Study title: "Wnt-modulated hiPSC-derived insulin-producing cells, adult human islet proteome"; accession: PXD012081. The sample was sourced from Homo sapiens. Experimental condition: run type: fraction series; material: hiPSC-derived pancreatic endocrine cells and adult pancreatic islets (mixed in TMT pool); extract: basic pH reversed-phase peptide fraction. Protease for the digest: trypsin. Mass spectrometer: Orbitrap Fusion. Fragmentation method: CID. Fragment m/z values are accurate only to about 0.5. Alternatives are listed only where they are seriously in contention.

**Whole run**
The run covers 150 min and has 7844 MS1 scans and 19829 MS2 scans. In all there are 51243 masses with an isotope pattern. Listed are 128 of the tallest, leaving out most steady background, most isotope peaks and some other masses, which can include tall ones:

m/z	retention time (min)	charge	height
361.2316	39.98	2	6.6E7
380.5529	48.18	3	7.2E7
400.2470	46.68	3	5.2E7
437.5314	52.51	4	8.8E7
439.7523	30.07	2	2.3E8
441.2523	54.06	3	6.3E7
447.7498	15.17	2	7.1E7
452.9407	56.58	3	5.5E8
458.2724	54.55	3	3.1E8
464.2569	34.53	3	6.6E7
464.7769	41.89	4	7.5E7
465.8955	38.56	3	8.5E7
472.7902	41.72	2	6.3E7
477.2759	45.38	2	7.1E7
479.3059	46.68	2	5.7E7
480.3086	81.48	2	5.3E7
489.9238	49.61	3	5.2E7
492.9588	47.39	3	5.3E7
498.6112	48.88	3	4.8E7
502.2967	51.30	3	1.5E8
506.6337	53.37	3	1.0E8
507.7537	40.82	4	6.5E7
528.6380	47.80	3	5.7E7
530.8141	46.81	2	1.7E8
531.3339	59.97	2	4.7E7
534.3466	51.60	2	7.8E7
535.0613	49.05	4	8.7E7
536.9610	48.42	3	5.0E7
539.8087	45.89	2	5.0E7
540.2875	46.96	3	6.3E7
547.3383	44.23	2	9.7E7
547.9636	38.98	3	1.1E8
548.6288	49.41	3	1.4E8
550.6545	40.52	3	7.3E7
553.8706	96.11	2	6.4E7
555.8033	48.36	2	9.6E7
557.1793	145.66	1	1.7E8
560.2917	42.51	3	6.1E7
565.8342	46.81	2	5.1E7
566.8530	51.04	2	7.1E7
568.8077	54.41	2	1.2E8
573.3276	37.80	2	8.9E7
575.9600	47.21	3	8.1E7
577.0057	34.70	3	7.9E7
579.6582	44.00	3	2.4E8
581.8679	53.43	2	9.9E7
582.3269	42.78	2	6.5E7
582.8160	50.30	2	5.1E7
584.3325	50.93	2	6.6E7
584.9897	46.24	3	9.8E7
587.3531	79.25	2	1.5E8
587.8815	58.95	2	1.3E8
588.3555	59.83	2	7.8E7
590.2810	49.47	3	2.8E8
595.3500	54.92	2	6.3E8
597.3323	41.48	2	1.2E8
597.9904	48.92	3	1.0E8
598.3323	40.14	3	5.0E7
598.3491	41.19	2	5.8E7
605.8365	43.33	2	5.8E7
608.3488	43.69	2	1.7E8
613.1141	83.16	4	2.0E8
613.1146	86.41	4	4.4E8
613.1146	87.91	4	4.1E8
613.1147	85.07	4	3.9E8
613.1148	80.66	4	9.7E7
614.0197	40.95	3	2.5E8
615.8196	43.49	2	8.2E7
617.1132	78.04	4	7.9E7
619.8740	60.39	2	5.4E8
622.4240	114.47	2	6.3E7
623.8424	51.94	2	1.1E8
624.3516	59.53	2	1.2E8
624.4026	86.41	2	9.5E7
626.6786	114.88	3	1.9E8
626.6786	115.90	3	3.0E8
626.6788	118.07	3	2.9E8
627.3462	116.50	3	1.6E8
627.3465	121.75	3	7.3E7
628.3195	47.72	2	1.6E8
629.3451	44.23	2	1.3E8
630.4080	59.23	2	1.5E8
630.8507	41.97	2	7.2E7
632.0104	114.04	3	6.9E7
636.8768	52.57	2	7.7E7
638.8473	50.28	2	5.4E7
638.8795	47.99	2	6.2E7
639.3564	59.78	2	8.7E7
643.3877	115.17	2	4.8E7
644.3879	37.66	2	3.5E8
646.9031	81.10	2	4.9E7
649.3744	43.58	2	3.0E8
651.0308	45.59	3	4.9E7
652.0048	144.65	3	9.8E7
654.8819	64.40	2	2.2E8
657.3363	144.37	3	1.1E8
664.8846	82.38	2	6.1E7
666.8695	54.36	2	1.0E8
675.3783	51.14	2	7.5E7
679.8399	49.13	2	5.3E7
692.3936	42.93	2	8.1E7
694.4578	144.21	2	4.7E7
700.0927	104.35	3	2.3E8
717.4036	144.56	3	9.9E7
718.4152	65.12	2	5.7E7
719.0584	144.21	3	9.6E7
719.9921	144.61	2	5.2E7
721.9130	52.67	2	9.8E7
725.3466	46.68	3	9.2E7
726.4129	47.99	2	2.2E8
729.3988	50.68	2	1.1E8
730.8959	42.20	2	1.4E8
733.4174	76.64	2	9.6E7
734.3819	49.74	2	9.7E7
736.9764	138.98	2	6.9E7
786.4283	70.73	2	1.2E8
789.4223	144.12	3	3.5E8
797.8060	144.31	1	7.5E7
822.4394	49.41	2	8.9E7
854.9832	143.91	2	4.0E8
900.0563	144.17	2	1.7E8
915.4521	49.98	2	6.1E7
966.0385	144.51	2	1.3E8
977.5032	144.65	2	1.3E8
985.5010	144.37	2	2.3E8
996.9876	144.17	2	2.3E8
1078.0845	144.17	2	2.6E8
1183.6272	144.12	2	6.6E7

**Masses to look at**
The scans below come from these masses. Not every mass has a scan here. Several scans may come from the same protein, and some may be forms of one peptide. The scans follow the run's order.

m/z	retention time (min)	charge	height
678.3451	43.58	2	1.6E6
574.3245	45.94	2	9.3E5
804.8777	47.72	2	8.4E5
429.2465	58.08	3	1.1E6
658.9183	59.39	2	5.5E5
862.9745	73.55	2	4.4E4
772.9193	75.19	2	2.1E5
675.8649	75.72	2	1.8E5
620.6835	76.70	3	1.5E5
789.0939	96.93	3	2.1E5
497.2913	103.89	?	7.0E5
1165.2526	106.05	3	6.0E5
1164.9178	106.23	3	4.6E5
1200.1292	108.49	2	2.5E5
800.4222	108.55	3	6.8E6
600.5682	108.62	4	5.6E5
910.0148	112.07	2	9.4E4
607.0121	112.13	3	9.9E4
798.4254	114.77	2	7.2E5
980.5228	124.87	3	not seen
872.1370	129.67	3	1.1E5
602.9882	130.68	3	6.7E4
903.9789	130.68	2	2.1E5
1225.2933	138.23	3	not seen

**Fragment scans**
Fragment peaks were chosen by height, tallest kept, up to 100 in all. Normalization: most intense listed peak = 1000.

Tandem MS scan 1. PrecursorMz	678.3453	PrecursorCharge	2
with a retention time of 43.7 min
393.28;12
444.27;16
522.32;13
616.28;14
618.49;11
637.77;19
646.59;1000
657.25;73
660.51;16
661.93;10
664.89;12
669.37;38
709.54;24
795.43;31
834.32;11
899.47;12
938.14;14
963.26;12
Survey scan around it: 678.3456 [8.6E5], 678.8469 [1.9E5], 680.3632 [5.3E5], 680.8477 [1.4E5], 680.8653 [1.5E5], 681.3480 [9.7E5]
Proposed peptides: {"[TMT6plex]-M[Oxidation]ISQEEFAR": "good, 90%"}
Peak annotations:
prec-H2O 2+ 669.37

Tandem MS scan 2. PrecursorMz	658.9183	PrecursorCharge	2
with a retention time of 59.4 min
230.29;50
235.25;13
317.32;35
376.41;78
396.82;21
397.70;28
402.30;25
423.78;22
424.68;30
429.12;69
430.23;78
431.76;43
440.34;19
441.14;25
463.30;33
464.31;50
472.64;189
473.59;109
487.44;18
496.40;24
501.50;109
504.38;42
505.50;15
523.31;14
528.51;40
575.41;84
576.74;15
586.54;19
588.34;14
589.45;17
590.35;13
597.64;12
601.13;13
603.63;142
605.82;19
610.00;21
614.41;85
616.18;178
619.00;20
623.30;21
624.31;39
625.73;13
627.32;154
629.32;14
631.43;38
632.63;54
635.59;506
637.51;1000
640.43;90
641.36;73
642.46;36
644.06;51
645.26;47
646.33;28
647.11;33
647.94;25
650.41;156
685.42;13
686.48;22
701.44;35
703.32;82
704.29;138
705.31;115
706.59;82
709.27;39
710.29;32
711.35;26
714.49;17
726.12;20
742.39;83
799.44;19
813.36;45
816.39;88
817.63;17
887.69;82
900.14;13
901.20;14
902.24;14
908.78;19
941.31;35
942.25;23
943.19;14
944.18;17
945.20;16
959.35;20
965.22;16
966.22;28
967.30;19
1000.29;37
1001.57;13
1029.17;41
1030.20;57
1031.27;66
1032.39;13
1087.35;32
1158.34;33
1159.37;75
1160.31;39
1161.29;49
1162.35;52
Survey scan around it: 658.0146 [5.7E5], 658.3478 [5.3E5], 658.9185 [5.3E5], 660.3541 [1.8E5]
Proposed peptides: {"[TMT6plex]-SLALQAQK[TMT6plex]": "firm, 99%"}
Peak annotations:
b(1) 317.32
y(1) 376.41
a(2) 402.30
b(2) 430.23
b(3) 501.50
y(2) 504.38
y(2) iso1 505.50
y(3) 575.41
b(4) 614.41
y(4)-NH3 686.48
y(4) 703.32
b(5) 742.39
b(6) 813.36
y(5) 816.39
y(6) 887.69

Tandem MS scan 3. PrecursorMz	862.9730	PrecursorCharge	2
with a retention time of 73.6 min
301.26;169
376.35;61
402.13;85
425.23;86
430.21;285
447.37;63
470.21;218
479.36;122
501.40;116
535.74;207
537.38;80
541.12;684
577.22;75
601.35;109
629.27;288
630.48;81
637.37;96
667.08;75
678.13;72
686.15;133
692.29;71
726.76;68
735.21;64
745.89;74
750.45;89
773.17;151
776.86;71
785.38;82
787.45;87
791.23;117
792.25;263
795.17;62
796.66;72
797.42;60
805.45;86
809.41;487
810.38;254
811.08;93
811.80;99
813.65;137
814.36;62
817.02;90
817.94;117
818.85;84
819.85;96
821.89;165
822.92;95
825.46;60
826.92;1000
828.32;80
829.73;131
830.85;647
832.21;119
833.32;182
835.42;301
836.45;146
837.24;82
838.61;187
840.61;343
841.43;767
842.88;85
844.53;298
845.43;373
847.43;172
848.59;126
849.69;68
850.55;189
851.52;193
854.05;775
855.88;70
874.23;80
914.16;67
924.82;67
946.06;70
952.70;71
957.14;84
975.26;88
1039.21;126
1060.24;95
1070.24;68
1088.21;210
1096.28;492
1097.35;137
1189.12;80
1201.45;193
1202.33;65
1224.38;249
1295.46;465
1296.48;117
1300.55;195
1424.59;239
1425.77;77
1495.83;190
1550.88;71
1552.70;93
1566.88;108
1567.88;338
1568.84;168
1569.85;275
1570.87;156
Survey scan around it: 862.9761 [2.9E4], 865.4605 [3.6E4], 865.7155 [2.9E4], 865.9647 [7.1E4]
Proposed peptides: {"[TMT6plex]-AEAQGSTTLLVSYR": "firm, 99%"}
Peak annotations:
b(1) 301.26
a(2) 402.13
y(3) 425.23
b(2) 430.21
b(4) 629.27
y(5) 637.37
b(5) 686.15
y(6) 750.45
b(6) 773.17
y(7)-H2O 833.32
y(7) 851.52
prec-H2O 2+ 854.05
b(7) 874.23
b(8)-H2O 957.14
b(8) 975.26
y(9) 1039.21
b(9)-H2O 1070.24
b(9) 1088.21
y(10) 1096.28
y(10) iso1 1097.35
b(10) 1201.45
b(10) iso1 1202.33
y(11) 1224.38
y(12) 1295.46
y(12) iso1 1296.48
b(11) 1300.55
y(13) 1424.59
y(13) iso1 1425.77
b(13) 1550.88

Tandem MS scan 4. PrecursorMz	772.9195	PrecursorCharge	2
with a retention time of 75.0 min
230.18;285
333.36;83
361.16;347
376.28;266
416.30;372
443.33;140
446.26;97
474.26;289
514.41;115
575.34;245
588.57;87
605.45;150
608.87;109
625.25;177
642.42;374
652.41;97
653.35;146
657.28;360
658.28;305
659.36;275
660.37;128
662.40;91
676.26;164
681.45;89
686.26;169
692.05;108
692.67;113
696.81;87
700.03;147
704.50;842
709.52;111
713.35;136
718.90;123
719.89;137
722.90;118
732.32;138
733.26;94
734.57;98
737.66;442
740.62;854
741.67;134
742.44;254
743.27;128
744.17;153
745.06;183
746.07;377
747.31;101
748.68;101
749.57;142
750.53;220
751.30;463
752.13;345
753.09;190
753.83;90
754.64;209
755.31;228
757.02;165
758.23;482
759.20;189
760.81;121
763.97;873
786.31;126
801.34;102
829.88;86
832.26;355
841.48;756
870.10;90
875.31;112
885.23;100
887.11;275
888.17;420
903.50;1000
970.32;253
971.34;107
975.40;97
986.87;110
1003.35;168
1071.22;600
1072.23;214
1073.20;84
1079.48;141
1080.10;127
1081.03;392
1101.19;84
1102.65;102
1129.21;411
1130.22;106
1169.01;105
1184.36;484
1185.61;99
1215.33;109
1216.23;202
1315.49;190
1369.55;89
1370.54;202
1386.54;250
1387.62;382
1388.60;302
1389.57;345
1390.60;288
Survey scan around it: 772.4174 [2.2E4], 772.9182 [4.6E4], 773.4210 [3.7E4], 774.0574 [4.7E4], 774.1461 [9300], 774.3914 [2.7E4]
Proposed peptides: {"[TMT6plex]-MLTEAGAPELQR": "firm, 99%"}
Peak annotations:
b(1) 361.16
y(3) 416.30
a(2) 446.26
b(2) 474.26
b(3) 575.34
y(5) 642.42
a(4) 676.26
b(4)-H2O 686.26
b(4) 704.50
y(6) 713.35
prec-H2O 2+ 763.97
b(6) 832.26
y(8) 841.48
b(7) 903.50
y(9) 970.32
y(9) iso1 971.34
y(10) 1071.22
y(10) iso1 1072.23
y(11) 1184.36
b(11) 1370.54

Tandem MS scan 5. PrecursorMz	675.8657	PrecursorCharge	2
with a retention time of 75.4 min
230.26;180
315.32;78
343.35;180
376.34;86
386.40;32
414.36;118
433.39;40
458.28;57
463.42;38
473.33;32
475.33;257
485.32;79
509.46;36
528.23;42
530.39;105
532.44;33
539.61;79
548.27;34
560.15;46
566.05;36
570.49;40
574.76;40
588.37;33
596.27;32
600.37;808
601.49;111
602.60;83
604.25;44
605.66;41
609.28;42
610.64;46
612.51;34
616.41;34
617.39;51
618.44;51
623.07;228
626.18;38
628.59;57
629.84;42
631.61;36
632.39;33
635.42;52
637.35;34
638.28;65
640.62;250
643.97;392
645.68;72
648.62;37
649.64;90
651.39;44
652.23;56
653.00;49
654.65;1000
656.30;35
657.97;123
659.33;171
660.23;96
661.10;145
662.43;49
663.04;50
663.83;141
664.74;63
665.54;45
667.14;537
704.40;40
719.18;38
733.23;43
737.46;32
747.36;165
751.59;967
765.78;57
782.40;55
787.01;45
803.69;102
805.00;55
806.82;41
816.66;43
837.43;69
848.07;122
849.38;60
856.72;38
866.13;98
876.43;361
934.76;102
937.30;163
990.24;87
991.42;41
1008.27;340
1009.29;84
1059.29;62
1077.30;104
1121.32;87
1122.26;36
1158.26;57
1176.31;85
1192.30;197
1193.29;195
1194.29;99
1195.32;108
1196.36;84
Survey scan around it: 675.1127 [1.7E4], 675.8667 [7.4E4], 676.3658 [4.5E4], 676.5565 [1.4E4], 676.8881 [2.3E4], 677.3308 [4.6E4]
Proposed peptides: {"[TMT6plex]-LAADFENSVR": "firm, 99%"}
Peak annotations:
a(1) 315.32
b(1) 343.35
y(6) 2+ 376.34
a(2) 386.40
b(2) 414.36
y(4)-NH3 458.28
y(4) 475.33
b(3) 485.32
b(4) 600.37
b(4) iso1 601.49
y(5) 604.25
prec-H2O 2+ 667.14
b(5) 747.36
y(6) 751.59
y(7)-NH3 849.38
b(6) 876.43
y(8) 937.30
y(9) 1008.27
y(9) iso1 1009.29

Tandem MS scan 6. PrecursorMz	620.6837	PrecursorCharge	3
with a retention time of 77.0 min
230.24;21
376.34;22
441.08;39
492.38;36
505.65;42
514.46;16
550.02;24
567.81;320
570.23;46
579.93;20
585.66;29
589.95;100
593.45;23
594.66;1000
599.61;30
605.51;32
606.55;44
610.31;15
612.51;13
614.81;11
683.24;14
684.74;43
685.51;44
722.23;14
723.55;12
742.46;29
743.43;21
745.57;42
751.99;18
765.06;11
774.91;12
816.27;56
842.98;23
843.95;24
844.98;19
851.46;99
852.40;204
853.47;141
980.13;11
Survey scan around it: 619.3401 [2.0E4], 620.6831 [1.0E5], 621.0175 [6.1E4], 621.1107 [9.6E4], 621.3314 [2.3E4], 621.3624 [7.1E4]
Proposed peptides: {"[TMT6plex]-FDTEEEFK[TMT6plex]K[TMT6plex]": "good, 90%"}
Peak annotations:
y(1) 376.34
y(3) 2+ 441.08
b(2) 492.38
y(4) 2+ 505.65
y(5) 2+ 570.23
b(3) 593.45
y(8) 2+ 742.46
b(5) 851.46

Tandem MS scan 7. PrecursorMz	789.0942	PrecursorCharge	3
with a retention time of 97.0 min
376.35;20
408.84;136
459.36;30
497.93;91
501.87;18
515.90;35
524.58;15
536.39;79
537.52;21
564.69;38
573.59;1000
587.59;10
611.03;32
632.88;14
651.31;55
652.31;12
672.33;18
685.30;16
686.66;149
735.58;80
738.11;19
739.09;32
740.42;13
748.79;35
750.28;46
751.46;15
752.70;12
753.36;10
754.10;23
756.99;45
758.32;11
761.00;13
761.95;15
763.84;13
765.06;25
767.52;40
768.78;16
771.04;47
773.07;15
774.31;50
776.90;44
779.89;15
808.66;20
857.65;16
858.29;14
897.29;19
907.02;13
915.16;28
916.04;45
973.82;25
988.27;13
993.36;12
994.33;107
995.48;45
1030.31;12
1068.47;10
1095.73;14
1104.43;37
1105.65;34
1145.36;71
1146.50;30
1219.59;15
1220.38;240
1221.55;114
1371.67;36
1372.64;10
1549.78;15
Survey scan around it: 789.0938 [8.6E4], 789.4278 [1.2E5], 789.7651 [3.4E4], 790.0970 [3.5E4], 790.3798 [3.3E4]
Proposed peptides: {"[TMT6plex]-K[TMT6plex]NDTLDPEPFVDC[Carbamidomethyl]K[TMT6plex]": "firm, 99%"}
Peak annotations:
b(3) 2+ 408.84
b(4) 2+ 459.36
y(6) 2+ 497.93
b(5) 2+ 515.90
y(2) 536.39
y(2) iso1 537.52
b(6) 2+ 573.59
y(8) 2+ 611.03
y(3) 651.31
y(3) iso1 652.31
b(8) 2+ 686.66
y(4) 750.28
y(4) iso1 751.46
b(10) 2+ 808.66
y(6) 994.33
b(6) 1145.36
b(6) iso1 1146.50
y(8) 1220.38
y(8) iso1 1221.55
b(8) 1371.67
b(8) iso1 1372.64

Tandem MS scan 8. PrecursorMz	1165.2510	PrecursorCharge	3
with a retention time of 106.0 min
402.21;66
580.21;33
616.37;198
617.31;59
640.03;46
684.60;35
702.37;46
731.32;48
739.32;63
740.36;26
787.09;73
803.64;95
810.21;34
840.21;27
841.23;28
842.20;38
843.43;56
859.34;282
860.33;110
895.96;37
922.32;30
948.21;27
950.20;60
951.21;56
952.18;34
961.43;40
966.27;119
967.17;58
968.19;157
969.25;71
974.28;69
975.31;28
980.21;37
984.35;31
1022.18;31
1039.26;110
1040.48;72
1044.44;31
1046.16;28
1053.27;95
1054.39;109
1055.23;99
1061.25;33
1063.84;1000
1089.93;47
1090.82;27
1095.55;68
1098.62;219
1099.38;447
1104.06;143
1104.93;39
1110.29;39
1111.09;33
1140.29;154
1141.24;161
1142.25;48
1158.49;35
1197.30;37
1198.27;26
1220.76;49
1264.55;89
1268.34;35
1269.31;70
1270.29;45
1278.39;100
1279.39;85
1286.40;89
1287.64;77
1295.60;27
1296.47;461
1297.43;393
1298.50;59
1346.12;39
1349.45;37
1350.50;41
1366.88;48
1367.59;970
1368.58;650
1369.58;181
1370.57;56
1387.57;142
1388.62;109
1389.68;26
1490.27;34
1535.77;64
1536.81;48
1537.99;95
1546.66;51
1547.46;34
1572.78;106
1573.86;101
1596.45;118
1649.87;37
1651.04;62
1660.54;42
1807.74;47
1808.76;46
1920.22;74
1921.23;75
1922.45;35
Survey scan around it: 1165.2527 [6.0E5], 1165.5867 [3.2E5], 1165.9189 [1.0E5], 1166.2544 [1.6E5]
Proposed peptides: {"[TMT6plex]-ISNSATYSGSVAPAN[Deamidated]SALGQTQPSDQDTLVQR": "good, 85%", "something else": "speculative, 15%"}
Peak annotations:
y(5) 616.37
y(5) iso1 617.31
b(5) 702.37
y(6) 731.32
y(7) 859.34
y(7) iso1 860.33
y(17) 2+ 922.32
b(18) 2+ 961.43
b(7) 966.27
b(7) iso1 967.17
y(8) 974.28
y(8) iso1 975.31
y(9)-NH3 1044.44
b(8) 1053.27
b(20) 2+ 1054.39
y(20) 2+ 1063.84
y(21) 2+ 1099.38
y(10) 1158.49
y(25) 2+ 1264.55
y(11) 1286.40
b(11) 1296.47
b(11) iso1 1297.43
y(26) 2+ 1346.12
b(12) 1367.59
b(12) iso1 1368.58
y(12) 1387.57
y(12) iso1 1388.62
b(28) 2+ 1490.27
b(14) 1535.77
b(14) iso1 1536.81
b(29)-H2O 2+ 1537.99
b(29) 2+ 1546.66
y(14) 1572.78
y(14) iso1 1573.86
b(30) 2+ 1596.45

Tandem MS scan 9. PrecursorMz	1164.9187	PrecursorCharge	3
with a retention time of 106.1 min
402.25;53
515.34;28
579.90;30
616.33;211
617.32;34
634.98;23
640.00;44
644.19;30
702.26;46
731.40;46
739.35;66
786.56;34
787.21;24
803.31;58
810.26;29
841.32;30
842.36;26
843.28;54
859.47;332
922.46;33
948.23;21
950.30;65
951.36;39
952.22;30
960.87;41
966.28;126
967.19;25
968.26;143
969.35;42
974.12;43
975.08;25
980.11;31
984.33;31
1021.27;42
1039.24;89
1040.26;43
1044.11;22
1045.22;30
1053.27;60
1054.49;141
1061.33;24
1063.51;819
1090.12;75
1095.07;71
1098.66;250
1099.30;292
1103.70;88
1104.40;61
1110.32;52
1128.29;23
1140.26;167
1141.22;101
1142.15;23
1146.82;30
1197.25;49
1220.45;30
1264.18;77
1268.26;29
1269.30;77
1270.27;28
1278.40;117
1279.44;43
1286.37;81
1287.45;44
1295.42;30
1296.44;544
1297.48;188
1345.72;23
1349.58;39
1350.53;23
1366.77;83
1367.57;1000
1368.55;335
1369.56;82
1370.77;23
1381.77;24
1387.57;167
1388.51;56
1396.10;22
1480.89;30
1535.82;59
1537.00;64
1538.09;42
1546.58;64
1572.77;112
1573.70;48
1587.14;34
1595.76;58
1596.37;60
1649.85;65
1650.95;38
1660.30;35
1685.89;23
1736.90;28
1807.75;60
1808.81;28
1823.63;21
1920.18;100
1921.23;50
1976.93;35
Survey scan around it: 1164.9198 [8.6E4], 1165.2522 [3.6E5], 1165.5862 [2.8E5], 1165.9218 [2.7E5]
Relative to scan 8, this peptide measures about 1.00 Da lighter. The peaks in common include that scan's y(11), y(12), y(14), y(17) 2+, y(20) 2+, y(21) 2+, y(25) 2+ and y(26) 2+.
Proposed peptides: {"[TMT6plex]-ISNSATYSGSVAPANSALGQTQPSDQDTLVQR": "firm, 99%"}
Peak annotations:
y(4) 515.34
y(5) 616.33
y(5) iso1 617.32
b(5) 702.26
y(6) 731.40
b(6) 803.31
y(7)-H2O 841.32
y(7) 859.47
y(17) 2+ 922.46
b(18) 2+ 960.87
b(7) 966.28
b(7) iso1 967.19
y(20)-H2O 2+ 1054.49
y(9) 1061.33
y(20) 2+ 1063.51
y(21) 2+ 1099.30
b(21) 2+ 1103.70
b(9) 1110.32
y(24) 2+ 1220.45
y(25) 2+ 1264.18
b(11)-H2O 1278.40
y(11) 1286.37
y(11) iso1 1287.45
b(11) 1296.44
b(11) iso1 1297.48
y(26) 2+ 1345.72
b(12)-H2O 1349.58
b(12) 1367.57
b(12) iso1 1368.55
y(12) 1387.57
y(12) iso1 1388.51
y(27) 2+ 1396.10
b(14) 1535.82
y(14) 1572.77
y(14) iso1 1573.70
b(30) 2+ 1595.76
b(15) 1649.85
b(15) iso1 1650.95
y(15) 1685.89
b(16) 1736.90
b(17) 1807.75
b(17) iso1 1808.81

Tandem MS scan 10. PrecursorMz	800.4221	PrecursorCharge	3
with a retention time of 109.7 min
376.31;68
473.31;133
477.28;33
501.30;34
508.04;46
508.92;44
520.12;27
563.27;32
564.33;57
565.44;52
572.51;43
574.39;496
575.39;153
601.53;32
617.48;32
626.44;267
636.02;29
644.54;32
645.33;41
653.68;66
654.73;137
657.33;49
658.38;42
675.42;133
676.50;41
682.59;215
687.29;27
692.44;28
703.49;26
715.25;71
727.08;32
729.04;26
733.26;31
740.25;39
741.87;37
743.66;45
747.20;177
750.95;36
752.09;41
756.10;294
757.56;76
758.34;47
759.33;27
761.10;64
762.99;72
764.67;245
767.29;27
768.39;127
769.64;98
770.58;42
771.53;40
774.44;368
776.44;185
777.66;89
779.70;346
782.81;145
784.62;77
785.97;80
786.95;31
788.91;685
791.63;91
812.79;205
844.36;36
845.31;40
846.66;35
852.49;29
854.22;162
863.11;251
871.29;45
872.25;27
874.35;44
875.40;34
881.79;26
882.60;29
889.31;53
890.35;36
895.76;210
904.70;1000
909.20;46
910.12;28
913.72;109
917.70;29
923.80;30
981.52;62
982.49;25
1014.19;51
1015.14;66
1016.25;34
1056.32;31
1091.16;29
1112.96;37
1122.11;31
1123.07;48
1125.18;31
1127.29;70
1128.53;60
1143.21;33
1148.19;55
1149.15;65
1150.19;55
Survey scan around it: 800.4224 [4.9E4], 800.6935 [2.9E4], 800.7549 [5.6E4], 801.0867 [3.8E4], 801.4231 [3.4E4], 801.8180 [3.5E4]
Proposed peptides: {"[TMT6plex]-AAEAGGAEEQYGFLTTPTK[TMT6plex]": "firm, 99%"}
Peak annotations:
y(1) 376.31
a(3) 473.31
y(2) 477.28
b(3) 501.30
y(3) 574.39
y(3) iso1 575.39
y(4) 675.42
y(4) iso1 676.50
b(12) 2+ 682.59
b(13) 2+ 756.10
y(5) 776.44
b(14) 2+ or y(12)-H2O 2+ 812.79
b(15) 2+ 863.11
b(16)-H2O 2+ 904.70
b(16) 2+ 913.72

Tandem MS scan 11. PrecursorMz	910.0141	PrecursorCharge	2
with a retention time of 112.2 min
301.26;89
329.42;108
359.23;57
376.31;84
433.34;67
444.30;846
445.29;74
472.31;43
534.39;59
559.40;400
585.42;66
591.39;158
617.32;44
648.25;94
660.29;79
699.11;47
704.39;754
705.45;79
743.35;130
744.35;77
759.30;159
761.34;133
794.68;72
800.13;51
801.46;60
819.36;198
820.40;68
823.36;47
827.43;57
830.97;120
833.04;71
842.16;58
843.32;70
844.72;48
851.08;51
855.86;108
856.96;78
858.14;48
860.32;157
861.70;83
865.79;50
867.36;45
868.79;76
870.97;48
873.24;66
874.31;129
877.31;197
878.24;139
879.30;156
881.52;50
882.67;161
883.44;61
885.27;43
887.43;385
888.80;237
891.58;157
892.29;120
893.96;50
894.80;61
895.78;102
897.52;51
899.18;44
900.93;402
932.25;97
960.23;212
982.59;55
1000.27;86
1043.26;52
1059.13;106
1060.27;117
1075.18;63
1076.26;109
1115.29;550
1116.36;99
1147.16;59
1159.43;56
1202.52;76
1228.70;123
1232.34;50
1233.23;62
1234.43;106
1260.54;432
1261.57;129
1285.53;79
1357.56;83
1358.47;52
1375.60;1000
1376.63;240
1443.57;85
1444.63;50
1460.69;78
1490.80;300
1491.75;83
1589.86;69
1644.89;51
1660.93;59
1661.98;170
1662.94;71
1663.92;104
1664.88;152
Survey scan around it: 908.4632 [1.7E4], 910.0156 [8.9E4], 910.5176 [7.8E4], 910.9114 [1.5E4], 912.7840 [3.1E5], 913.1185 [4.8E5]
Proposed peptides: {"[TMT6plex]-VN[Deamidated]DTVQIDLGTGK[TMT6plex]": "firm, 98%"}
Peak annotations:
a(1) 301.26
b(1) 329.42
y(1)-NH3 359.23
y(1) 376.31
y(2) 433.34
b(2) 444.30
b(2) iso1 445.29
y(3) 534.39
b(3) 559.40
y(4) 591.39
b(4) 660.29
y(5) 704.39
y(5) iso1 705.45
b(5) 759.30
y(6)-H2O 801.46
y(6) 819.36
y(6) iso1 820.40
b(6) 887.43
prec-H2O 2+ 900.93
b(7)-H2O 982.59
b(7) 1000.27
b(8) 1115.29
b(8) iso1 1116.36
b(9) 1228.70
y(10) 1260.54
y(10) iso1 1261.57
b(10) 1285.53
y(11) 1375.60
y(11) iso1 1376.63
b(12) 1443.57
b(12) iso1 1444.63
y(12) 1490.80
y(12) iso1 1491.75

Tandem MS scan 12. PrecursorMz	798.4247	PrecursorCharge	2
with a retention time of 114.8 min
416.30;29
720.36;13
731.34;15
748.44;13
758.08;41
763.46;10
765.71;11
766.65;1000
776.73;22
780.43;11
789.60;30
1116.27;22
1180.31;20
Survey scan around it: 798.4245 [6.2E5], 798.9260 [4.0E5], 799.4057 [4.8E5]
Proposed peptides: {"[TMT6plex]-ADNAFM[Oxidation]LLTQAR": "tentative, 60%", "something else": "tentative, 40%"}
Peak annotations:
b(2) 416.30
b(5)-NH3 731.34
b(5) 748.44
prec-H2O 2+ 789.60

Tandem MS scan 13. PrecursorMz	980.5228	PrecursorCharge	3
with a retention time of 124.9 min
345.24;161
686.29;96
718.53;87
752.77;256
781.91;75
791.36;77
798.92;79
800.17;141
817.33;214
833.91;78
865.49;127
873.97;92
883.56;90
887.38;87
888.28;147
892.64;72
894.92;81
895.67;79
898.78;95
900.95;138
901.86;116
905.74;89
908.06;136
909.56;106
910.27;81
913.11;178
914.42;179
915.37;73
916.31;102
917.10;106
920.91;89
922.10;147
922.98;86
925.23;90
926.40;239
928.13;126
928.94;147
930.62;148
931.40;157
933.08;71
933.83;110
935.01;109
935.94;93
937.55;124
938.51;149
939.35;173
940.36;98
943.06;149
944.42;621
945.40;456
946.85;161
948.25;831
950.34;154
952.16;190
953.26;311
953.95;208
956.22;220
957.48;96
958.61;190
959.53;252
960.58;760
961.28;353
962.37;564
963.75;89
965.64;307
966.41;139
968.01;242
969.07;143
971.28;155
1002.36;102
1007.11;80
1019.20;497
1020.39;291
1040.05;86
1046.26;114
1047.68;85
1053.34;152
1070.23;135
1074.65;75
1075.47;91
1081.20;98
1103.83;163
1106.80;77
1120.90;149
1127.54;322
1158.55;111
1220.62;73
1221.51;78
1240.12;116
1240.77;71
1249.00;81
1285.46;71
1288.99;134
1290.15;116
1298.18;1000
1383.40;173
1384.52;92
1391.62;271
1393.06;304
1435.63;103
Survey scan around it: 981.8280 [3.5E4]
Proposed peptides: {"[TMT6plex]-LRYEIDTGEETK[TMT6plex]FVNPEDVAR": "firm, 99%"}
Peak annotations:
y(3) 345.24
y(6) 686.29
b(10) 2+ 718.53
b(4) 791.36
y(15) 2+ 961.28
b(15) 2+ 1127.54
y(19) 2+ 1221.51
b(17) 2+ 1240.77
b(18) 2+ 1298.18
b(20) 2+ 1383.40
b(10) 1435.63

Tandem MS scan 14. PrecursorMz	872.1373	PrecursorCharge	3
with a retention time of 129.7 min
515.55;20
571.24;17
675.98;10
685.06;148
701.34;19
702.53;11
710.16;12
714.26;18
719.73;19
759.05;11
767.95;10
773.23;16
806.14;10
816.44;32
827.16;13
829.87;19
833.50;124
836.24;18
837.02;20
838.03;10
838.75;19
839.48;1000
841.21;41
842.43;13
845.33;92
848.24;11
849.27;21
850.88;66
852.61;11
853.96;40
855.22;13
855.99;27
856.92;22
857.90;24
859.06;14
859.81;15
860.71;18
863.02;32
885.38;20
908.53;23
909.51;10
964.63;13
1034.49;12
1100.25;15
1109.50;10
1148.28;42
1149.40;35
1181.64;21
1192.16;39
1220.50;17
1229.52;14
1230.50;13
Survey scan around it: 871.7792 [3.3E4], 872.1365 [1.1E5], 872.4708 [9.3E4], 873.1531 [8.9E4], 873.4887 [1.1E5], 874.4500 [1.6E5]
Proposed peptides: {"[TMT6plex]-SPSLSPSPPS[Phospho]PLEK[TMT6plex]TPLGER": "speculative, 30%", "something else": "fair, 70%"}
Peak annotations:
y(10) 2+ 685.06
y(13)-H3PO4 2+ 816.44
prec-H3PO4 3+ 839.48
b(7) 885.38
y(15)-H3PO4 2+ 908.53

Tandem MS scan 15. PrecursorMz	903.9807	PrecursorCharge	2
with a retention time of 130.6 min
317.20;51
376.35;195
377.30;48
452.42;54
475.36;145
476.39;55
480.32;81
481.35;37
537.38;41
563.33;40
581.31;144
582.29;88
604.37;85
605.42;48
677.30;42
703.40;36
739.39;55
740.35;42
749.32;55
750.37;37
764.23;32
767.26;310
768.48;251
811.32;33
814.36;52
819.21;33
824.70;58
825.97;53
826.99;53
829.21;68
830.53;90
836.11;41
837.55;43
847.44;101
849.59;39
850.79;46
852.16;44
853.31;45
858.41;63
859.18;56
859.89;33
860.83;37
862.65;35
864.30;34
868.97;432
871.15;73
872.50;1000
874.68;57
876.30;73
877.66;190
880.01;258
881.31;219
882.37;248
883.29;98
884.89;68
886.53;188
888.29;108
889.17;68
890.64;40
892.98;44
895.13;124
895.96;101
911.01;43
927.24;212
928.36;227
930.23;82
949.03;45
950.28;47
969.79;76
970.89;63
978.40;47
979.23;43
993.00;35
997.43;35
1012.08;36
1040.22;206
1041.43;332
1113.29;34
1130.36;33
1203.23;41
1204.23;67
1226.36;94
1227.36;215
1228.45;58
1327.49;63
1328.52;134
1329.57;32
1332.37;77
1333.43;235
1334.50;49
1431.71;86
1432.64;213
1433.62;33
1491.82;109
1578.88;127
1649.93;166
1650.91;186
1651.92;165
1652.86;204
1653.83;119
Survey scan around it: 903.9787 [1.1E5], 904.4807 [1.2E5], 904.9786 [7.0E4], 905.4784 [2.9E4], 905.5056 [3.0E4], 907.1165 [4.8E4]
Proposed peptides: {"[TMT6plex]-SYTWLC[Carbamidomethyl]YEVK[TMT6plex]": "firm, 99%"}
Peak annotations:
b(1) 317.20
y(1) 376.35
y(1) iso1 377.30
y(2) 475.36
y(2) iso1 476.39
b(2) 480.32
b(3) 581.31
y(3) 604.37
y(4) or b(4) 767.26
prec-H2O 2+ 895.13
y(5) 927.24
b(6) or y(6) 1040.22
y(7) 1226.36
y(8) 1327.49
b(8) 1332.37
b(9) 1431.71

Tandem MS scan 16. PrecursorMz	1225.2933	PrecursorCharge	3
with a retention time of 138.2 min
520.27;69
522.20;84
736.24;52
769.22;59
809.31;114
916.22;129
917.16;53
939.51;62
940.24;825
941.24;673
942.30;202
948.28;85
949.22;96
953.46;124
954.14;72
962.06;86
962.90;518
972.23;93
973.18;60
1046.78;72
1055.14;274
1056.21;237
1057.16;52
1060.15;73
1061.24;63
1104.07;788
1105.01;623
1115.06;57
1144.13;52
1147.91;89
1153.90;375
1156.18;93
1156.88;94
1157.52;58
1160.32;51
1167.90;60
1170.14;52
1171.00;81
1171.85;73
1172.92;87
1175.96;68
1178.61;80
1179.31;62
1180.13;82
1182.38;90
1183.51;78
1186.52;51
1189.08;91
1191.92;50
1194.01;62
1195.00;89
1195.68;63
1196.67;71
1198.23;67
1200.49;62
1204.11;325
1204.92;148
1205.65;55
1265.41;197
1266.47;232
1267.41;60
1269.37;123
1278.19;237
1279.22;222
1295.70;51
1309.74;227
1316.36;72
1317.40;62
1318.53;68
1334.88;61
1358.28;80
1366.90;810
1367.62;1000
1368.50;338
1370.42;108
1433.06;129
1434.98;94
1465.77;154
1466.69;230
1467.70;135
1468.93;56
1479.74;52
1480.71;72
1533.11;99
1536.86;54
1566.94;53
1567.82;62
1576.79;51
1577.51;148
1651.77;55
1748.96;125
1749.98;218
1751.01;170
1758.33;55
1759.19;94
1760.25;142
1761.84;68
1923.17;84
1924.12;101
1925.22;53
Proposed peptides: {"[TMT6plex]-YESSLYSQEYSK[TMT6plex]PADVTPLN[Deamidated]GFSEGSK[TMT6plex] at M+2": "good, 90%"}
Peak annotations:
y(3) 520.27
b(2) 522.20
y(5) 736.24
b(5) 809.31
y(7) 940.24
b(12) 2+ 962.90
b(6) 972.23
b(6) iso1 973.18
y(8) 1055.14
b(15) 2+ 1104.07
b(16) 2+ 1153.90
y(18) 2+ 1178.61
b(17)-H2O 2+ 1195.00
b(17) 2+ 1204.11
y(10) 1265.41
b(9) 1316.36
b(9) iso1 1317.40
b(20) 2+ 1366.90
y(12) 1465.77
b(24) 2+ 1576.79
y(14) 1651.77

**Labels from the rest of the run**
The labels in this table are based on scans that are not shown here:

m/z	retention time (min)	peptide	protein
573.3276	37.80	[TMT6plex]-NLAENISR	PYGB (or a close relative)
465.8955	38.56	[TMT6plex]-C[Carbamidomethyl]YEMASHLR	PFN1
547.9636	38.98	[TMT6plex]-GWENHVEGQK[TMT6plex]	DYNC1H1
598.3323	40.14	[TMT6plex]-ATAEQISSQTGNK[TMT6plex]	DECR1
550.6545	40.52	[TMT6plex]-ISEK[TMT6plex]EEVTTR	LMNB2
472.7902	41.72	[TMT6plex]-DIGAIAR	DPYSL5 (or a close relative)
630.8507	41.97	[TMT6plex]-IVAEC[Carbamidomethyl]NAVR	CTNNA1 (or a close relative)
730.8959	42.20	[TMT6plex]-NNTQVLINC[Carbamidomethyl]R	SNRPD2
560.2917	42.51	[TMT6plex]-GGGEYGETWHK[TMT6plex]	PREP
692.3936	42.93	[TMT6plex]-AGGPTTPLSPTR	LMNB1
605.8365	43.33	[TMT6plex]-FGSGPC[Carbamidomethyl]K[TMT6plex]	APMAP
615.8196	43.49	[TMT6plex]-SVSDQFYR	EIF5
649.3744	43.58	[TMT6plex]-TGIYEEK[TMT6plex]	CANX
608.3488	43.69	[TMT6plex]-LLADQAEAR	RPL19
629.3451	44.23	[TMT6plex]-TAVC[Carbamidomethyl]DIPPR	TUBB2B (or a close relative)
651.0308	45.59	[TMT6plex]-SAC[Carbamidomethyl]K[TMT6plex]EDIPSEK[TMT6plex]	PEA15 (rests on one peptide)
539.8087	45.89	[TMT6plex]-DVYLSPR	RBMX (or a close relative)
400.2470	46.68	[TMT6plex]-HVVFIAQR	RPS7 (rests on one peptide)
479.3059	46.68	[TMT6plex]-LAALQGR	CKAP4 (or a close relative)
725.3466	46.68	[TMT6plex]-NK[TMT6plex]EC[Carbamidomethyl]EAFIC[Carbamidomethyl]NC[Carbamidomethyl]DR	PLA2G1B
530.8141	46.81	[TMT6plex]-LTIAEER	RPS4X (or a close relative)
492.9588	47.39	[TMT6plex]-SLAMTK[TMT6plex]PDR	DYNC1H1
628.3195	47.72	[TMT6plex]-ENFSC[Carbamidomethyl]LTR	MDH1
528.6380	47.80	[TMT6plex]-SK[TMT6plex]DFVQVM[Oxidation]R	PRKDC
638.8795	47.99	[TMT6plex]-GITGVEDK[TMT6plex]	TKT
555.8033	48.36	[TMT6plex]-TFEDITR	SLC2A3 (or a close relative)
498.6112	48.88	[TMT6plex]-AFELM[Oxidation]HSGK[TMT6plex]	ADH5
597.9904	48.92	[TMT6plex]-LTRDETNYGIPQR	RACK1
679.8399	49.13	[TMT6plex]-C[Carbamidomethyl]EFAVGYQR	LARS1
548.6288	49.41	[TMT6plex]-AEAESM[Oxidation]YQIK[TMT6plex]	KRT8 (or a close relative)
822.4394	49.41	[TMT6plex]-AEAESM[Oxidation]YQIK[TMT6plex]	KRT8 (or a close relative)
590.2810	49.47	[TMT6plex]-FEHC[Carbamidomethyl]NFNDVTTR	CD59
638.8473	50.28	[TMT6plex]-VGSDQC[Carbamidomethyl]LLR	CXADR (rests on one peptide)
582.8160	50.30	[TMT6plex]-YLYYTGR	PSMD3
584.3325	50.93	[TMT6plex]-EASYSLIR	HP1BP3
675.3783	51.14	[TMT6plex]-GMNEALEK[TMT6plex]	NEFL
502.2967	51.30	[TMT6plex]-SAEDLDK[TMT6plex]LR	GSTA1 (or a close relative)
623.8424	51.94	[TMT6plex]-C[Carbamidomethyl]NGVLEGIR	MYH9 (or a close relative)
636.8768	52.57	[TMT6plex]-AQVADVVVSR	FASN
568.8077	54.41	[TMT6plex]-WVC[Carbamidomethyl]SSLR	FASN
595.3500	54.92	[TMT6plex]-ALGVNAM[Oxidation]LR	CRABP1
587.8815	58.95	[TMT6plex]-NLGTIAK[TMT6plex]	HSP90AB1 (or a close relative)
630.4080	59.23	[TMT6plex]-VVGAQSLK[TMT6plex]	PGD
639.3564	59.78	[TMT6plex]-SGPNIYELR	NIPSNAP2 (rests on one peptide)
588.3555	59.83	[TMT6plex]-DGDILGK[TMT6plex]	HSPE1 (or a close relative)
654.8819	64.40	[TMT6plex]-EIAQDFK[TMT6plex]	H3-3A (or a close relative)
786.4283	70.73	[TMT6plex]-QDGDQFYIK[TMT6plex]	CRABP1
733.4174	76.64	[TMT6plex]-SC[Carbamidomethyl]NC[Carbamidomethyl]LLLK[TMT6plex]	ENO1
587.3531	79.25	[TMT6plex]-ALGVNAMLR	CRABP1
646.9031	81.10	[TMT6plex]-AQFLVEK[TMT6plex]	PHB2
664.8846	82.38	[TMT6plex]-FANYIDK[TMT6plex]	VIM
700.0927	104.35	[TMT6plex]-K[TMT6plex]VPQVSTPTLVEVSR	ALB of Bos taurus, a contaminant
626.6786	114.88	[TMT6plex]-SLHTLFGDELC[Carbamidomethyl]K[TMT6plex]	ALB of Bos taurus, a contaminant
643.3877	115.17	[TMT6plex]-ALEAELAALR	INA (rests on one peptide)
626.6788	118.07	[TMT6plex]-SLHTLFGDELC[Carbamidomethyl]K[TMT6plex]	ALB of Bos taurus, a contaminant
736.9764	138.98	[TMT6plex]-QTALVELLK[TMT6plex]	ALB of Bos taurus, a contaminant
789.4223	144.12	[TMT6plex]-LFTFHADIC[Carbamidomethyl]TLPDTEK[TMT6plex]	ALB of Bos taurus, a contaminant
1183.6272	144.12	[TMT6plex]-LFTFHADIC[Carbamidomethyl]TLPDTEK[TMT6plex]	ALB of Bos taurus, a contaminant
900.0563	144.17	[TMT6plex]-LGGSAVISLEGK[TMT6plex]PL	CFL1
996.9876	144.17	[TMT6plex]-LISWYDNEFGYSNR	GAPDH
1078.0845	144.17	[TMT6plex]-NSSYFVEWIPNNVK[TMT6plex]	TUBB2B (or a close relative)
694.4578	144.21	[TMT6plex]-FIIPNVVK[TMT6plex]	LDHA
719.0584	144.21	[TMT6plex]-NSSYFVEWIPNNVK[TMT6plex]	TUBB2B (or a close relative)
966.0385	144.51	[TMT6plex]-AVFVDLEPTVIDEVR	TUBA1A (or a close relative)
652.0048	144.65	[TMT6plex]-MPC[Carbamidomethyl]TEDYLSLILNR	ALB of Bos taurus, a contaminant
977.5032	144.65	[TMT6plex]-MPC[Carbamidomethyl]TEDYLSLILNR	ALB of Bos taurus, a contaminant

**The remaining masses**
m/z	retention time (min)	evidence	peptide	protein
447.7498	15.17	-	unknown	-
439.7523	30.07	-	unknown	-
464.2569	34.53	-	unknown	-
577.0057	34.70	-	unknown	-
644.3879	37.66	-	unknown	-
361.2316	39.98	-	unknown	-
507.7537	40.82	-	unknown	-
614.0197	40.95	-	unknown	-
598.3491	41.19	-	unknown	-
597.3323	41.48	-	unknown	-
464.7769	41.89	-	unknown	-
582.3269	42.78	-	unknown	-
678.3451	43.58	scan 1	[TMT6plex]-M[Oxidation]ISQEEFAR	LPCAT4
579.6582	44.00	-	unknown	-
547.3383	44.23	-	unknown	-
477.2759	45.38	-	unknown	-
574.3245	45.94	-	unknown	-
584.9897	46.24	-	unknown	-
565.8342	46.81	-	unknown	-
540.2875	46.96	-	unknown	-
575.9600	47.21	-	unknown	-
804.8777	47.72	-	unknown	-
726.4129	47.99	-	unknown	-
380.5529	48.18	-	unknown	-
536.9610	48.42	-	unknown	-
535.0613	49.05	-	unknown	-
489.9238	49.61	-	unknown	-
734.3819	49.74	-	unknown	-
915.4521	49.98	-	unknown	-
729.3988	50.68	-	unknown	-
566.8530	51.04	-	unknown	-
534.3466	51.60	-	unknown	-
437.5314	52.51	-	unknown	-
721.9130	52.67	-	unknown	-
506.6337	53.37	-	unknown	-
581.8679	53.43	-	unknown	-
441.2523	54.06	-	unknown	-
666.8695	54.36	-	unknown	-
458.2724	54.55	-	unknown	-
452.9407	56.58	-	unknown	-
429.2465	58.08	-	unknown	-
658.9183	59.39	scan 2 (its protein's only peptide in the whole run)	[TMT6plex]-SLALQAQK[TMT6plex]	TNFAIP8L1 (or a close relative) (rests on one peptide)
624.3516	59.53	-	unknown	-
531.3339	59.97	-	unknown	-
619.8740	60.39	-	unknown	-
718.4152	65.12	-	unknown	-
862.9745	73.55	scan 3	[TMT6plex]-AEAQGSTTLLVSYR	NUP210
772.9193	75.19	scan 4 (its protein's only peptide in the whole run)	[TMT6plex]-MLTEAGAPELQR	DDX51 (rests on one peptide)
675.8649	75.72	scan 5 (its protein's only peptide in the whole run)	[TMT6plex]-LAADFENSVR	IFIT1 (rests on one peptide)
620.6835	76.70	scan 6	[TMT6plex]-FDTEEEFK[TMT6plex]K[TMT6plex]	RARS1
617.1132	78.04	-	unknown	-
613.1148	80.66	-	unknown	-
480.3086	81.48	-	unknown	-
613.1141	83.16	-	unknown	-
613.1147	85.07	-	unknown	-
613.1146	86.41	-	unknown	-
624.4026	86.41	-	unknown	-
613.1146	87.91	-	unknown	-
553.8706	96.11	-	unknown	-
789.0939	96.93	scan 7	[TMT6plex]-K[TMT6plex]NDTLDPEPFVDC[Carbamidomethyl]K[TMT6plex]	CREBBP
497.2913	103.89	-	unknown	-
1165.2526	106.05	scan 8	[TMT6plex]-ISNSATYSGSVAPAN[Deamidated]SALGQTQPSDQDTLVQR	PDLIM5
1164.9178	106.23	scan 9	[TMT6plex]-ISNSATYSGSVAPANSALGQTQPSDQDTLVQR	PDLIM5
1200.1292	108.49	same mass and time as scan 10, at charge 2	[TMT6plex]-AAEAGGAEEQYGFLTTPTK[TMT6plex]	MAP1B
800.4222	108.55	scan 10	[TMT6plex]-AAEAGGAEEQYGFLTTPTK[TMT6plex]	MAP1B
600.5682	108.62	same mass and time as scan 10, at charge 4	[TMT6plex]-AAEAGGAEEQYGFLTTPTK[TMT6plex]	MAP1B
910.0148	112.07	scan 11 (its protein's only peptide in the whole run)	[TMT6plex]-VN[Deamidated]DTVQIDLGTGK[TMT6plex]	RPS4Y2 (or a close relative) (rests on one peptide)
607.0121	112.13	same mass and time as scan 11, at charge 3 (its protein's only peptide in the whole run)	[TMT6plex]-VN[Deamidated]DTVQIDLGTGK[TMT6plex]	RPS4Y2 (or a close relative) (rests on one peptide)
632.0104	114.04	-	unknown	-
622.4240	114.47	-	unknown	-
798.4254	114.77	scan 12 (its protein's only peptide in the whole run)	[TMT6plex]-ADNAFM[Oxidation]LLTQAR (uncertain)	BTBD1 (or a close relative), if the peptide is right (rests on one peptide)
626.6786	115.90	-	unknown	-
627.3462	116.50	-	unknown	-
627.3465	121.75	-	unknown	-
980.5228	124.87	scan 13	[TMT6plex]-LRYEIDTGEETK[TMT6plex]FVNPEDVAR	HSPA14
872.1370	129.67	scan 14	[TMT6plex]-SPSLSPSPPS[Phospho]PLEK[TMT6plex]TPLGER (only a guess)	MAP1B, if the peptide is right
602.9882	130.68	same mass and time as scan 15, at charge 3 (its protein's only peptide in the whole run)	[TMT6plex]-SYTWLC[Carbamidomethyl]YEVK[TMT6plex]	APOBEC3B (or a close relative) (rests on one peptide)
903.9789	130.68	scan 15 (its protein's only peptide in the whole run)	[TMT6plex]-SYTWLC[Carbamidomethyl]YEVK[TMT6plex]	APOBEC3B (or a close relative) (rests on one peptide)
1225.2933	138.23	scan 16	[TMT6plex]-YESSLYSQEYSK[TMT6plex]PADVTPLN[Deamidated]GFSEGSK[TMT6plex] at M+2	MAP1B
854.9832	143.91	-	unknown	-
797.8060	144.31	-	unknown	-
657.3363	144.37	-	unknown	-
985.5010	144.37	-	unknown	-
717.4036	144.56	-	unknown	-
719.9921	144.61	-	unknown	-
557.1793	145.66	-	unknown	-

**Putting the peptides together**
- Scans 10 and 16: 2 peptides of Microtubule-associated protein 1B (MAP1B, P46821). These scans cover residues 1052-1070 and 1165-1191 of its 2468 residues. Scan 14 may belong here too.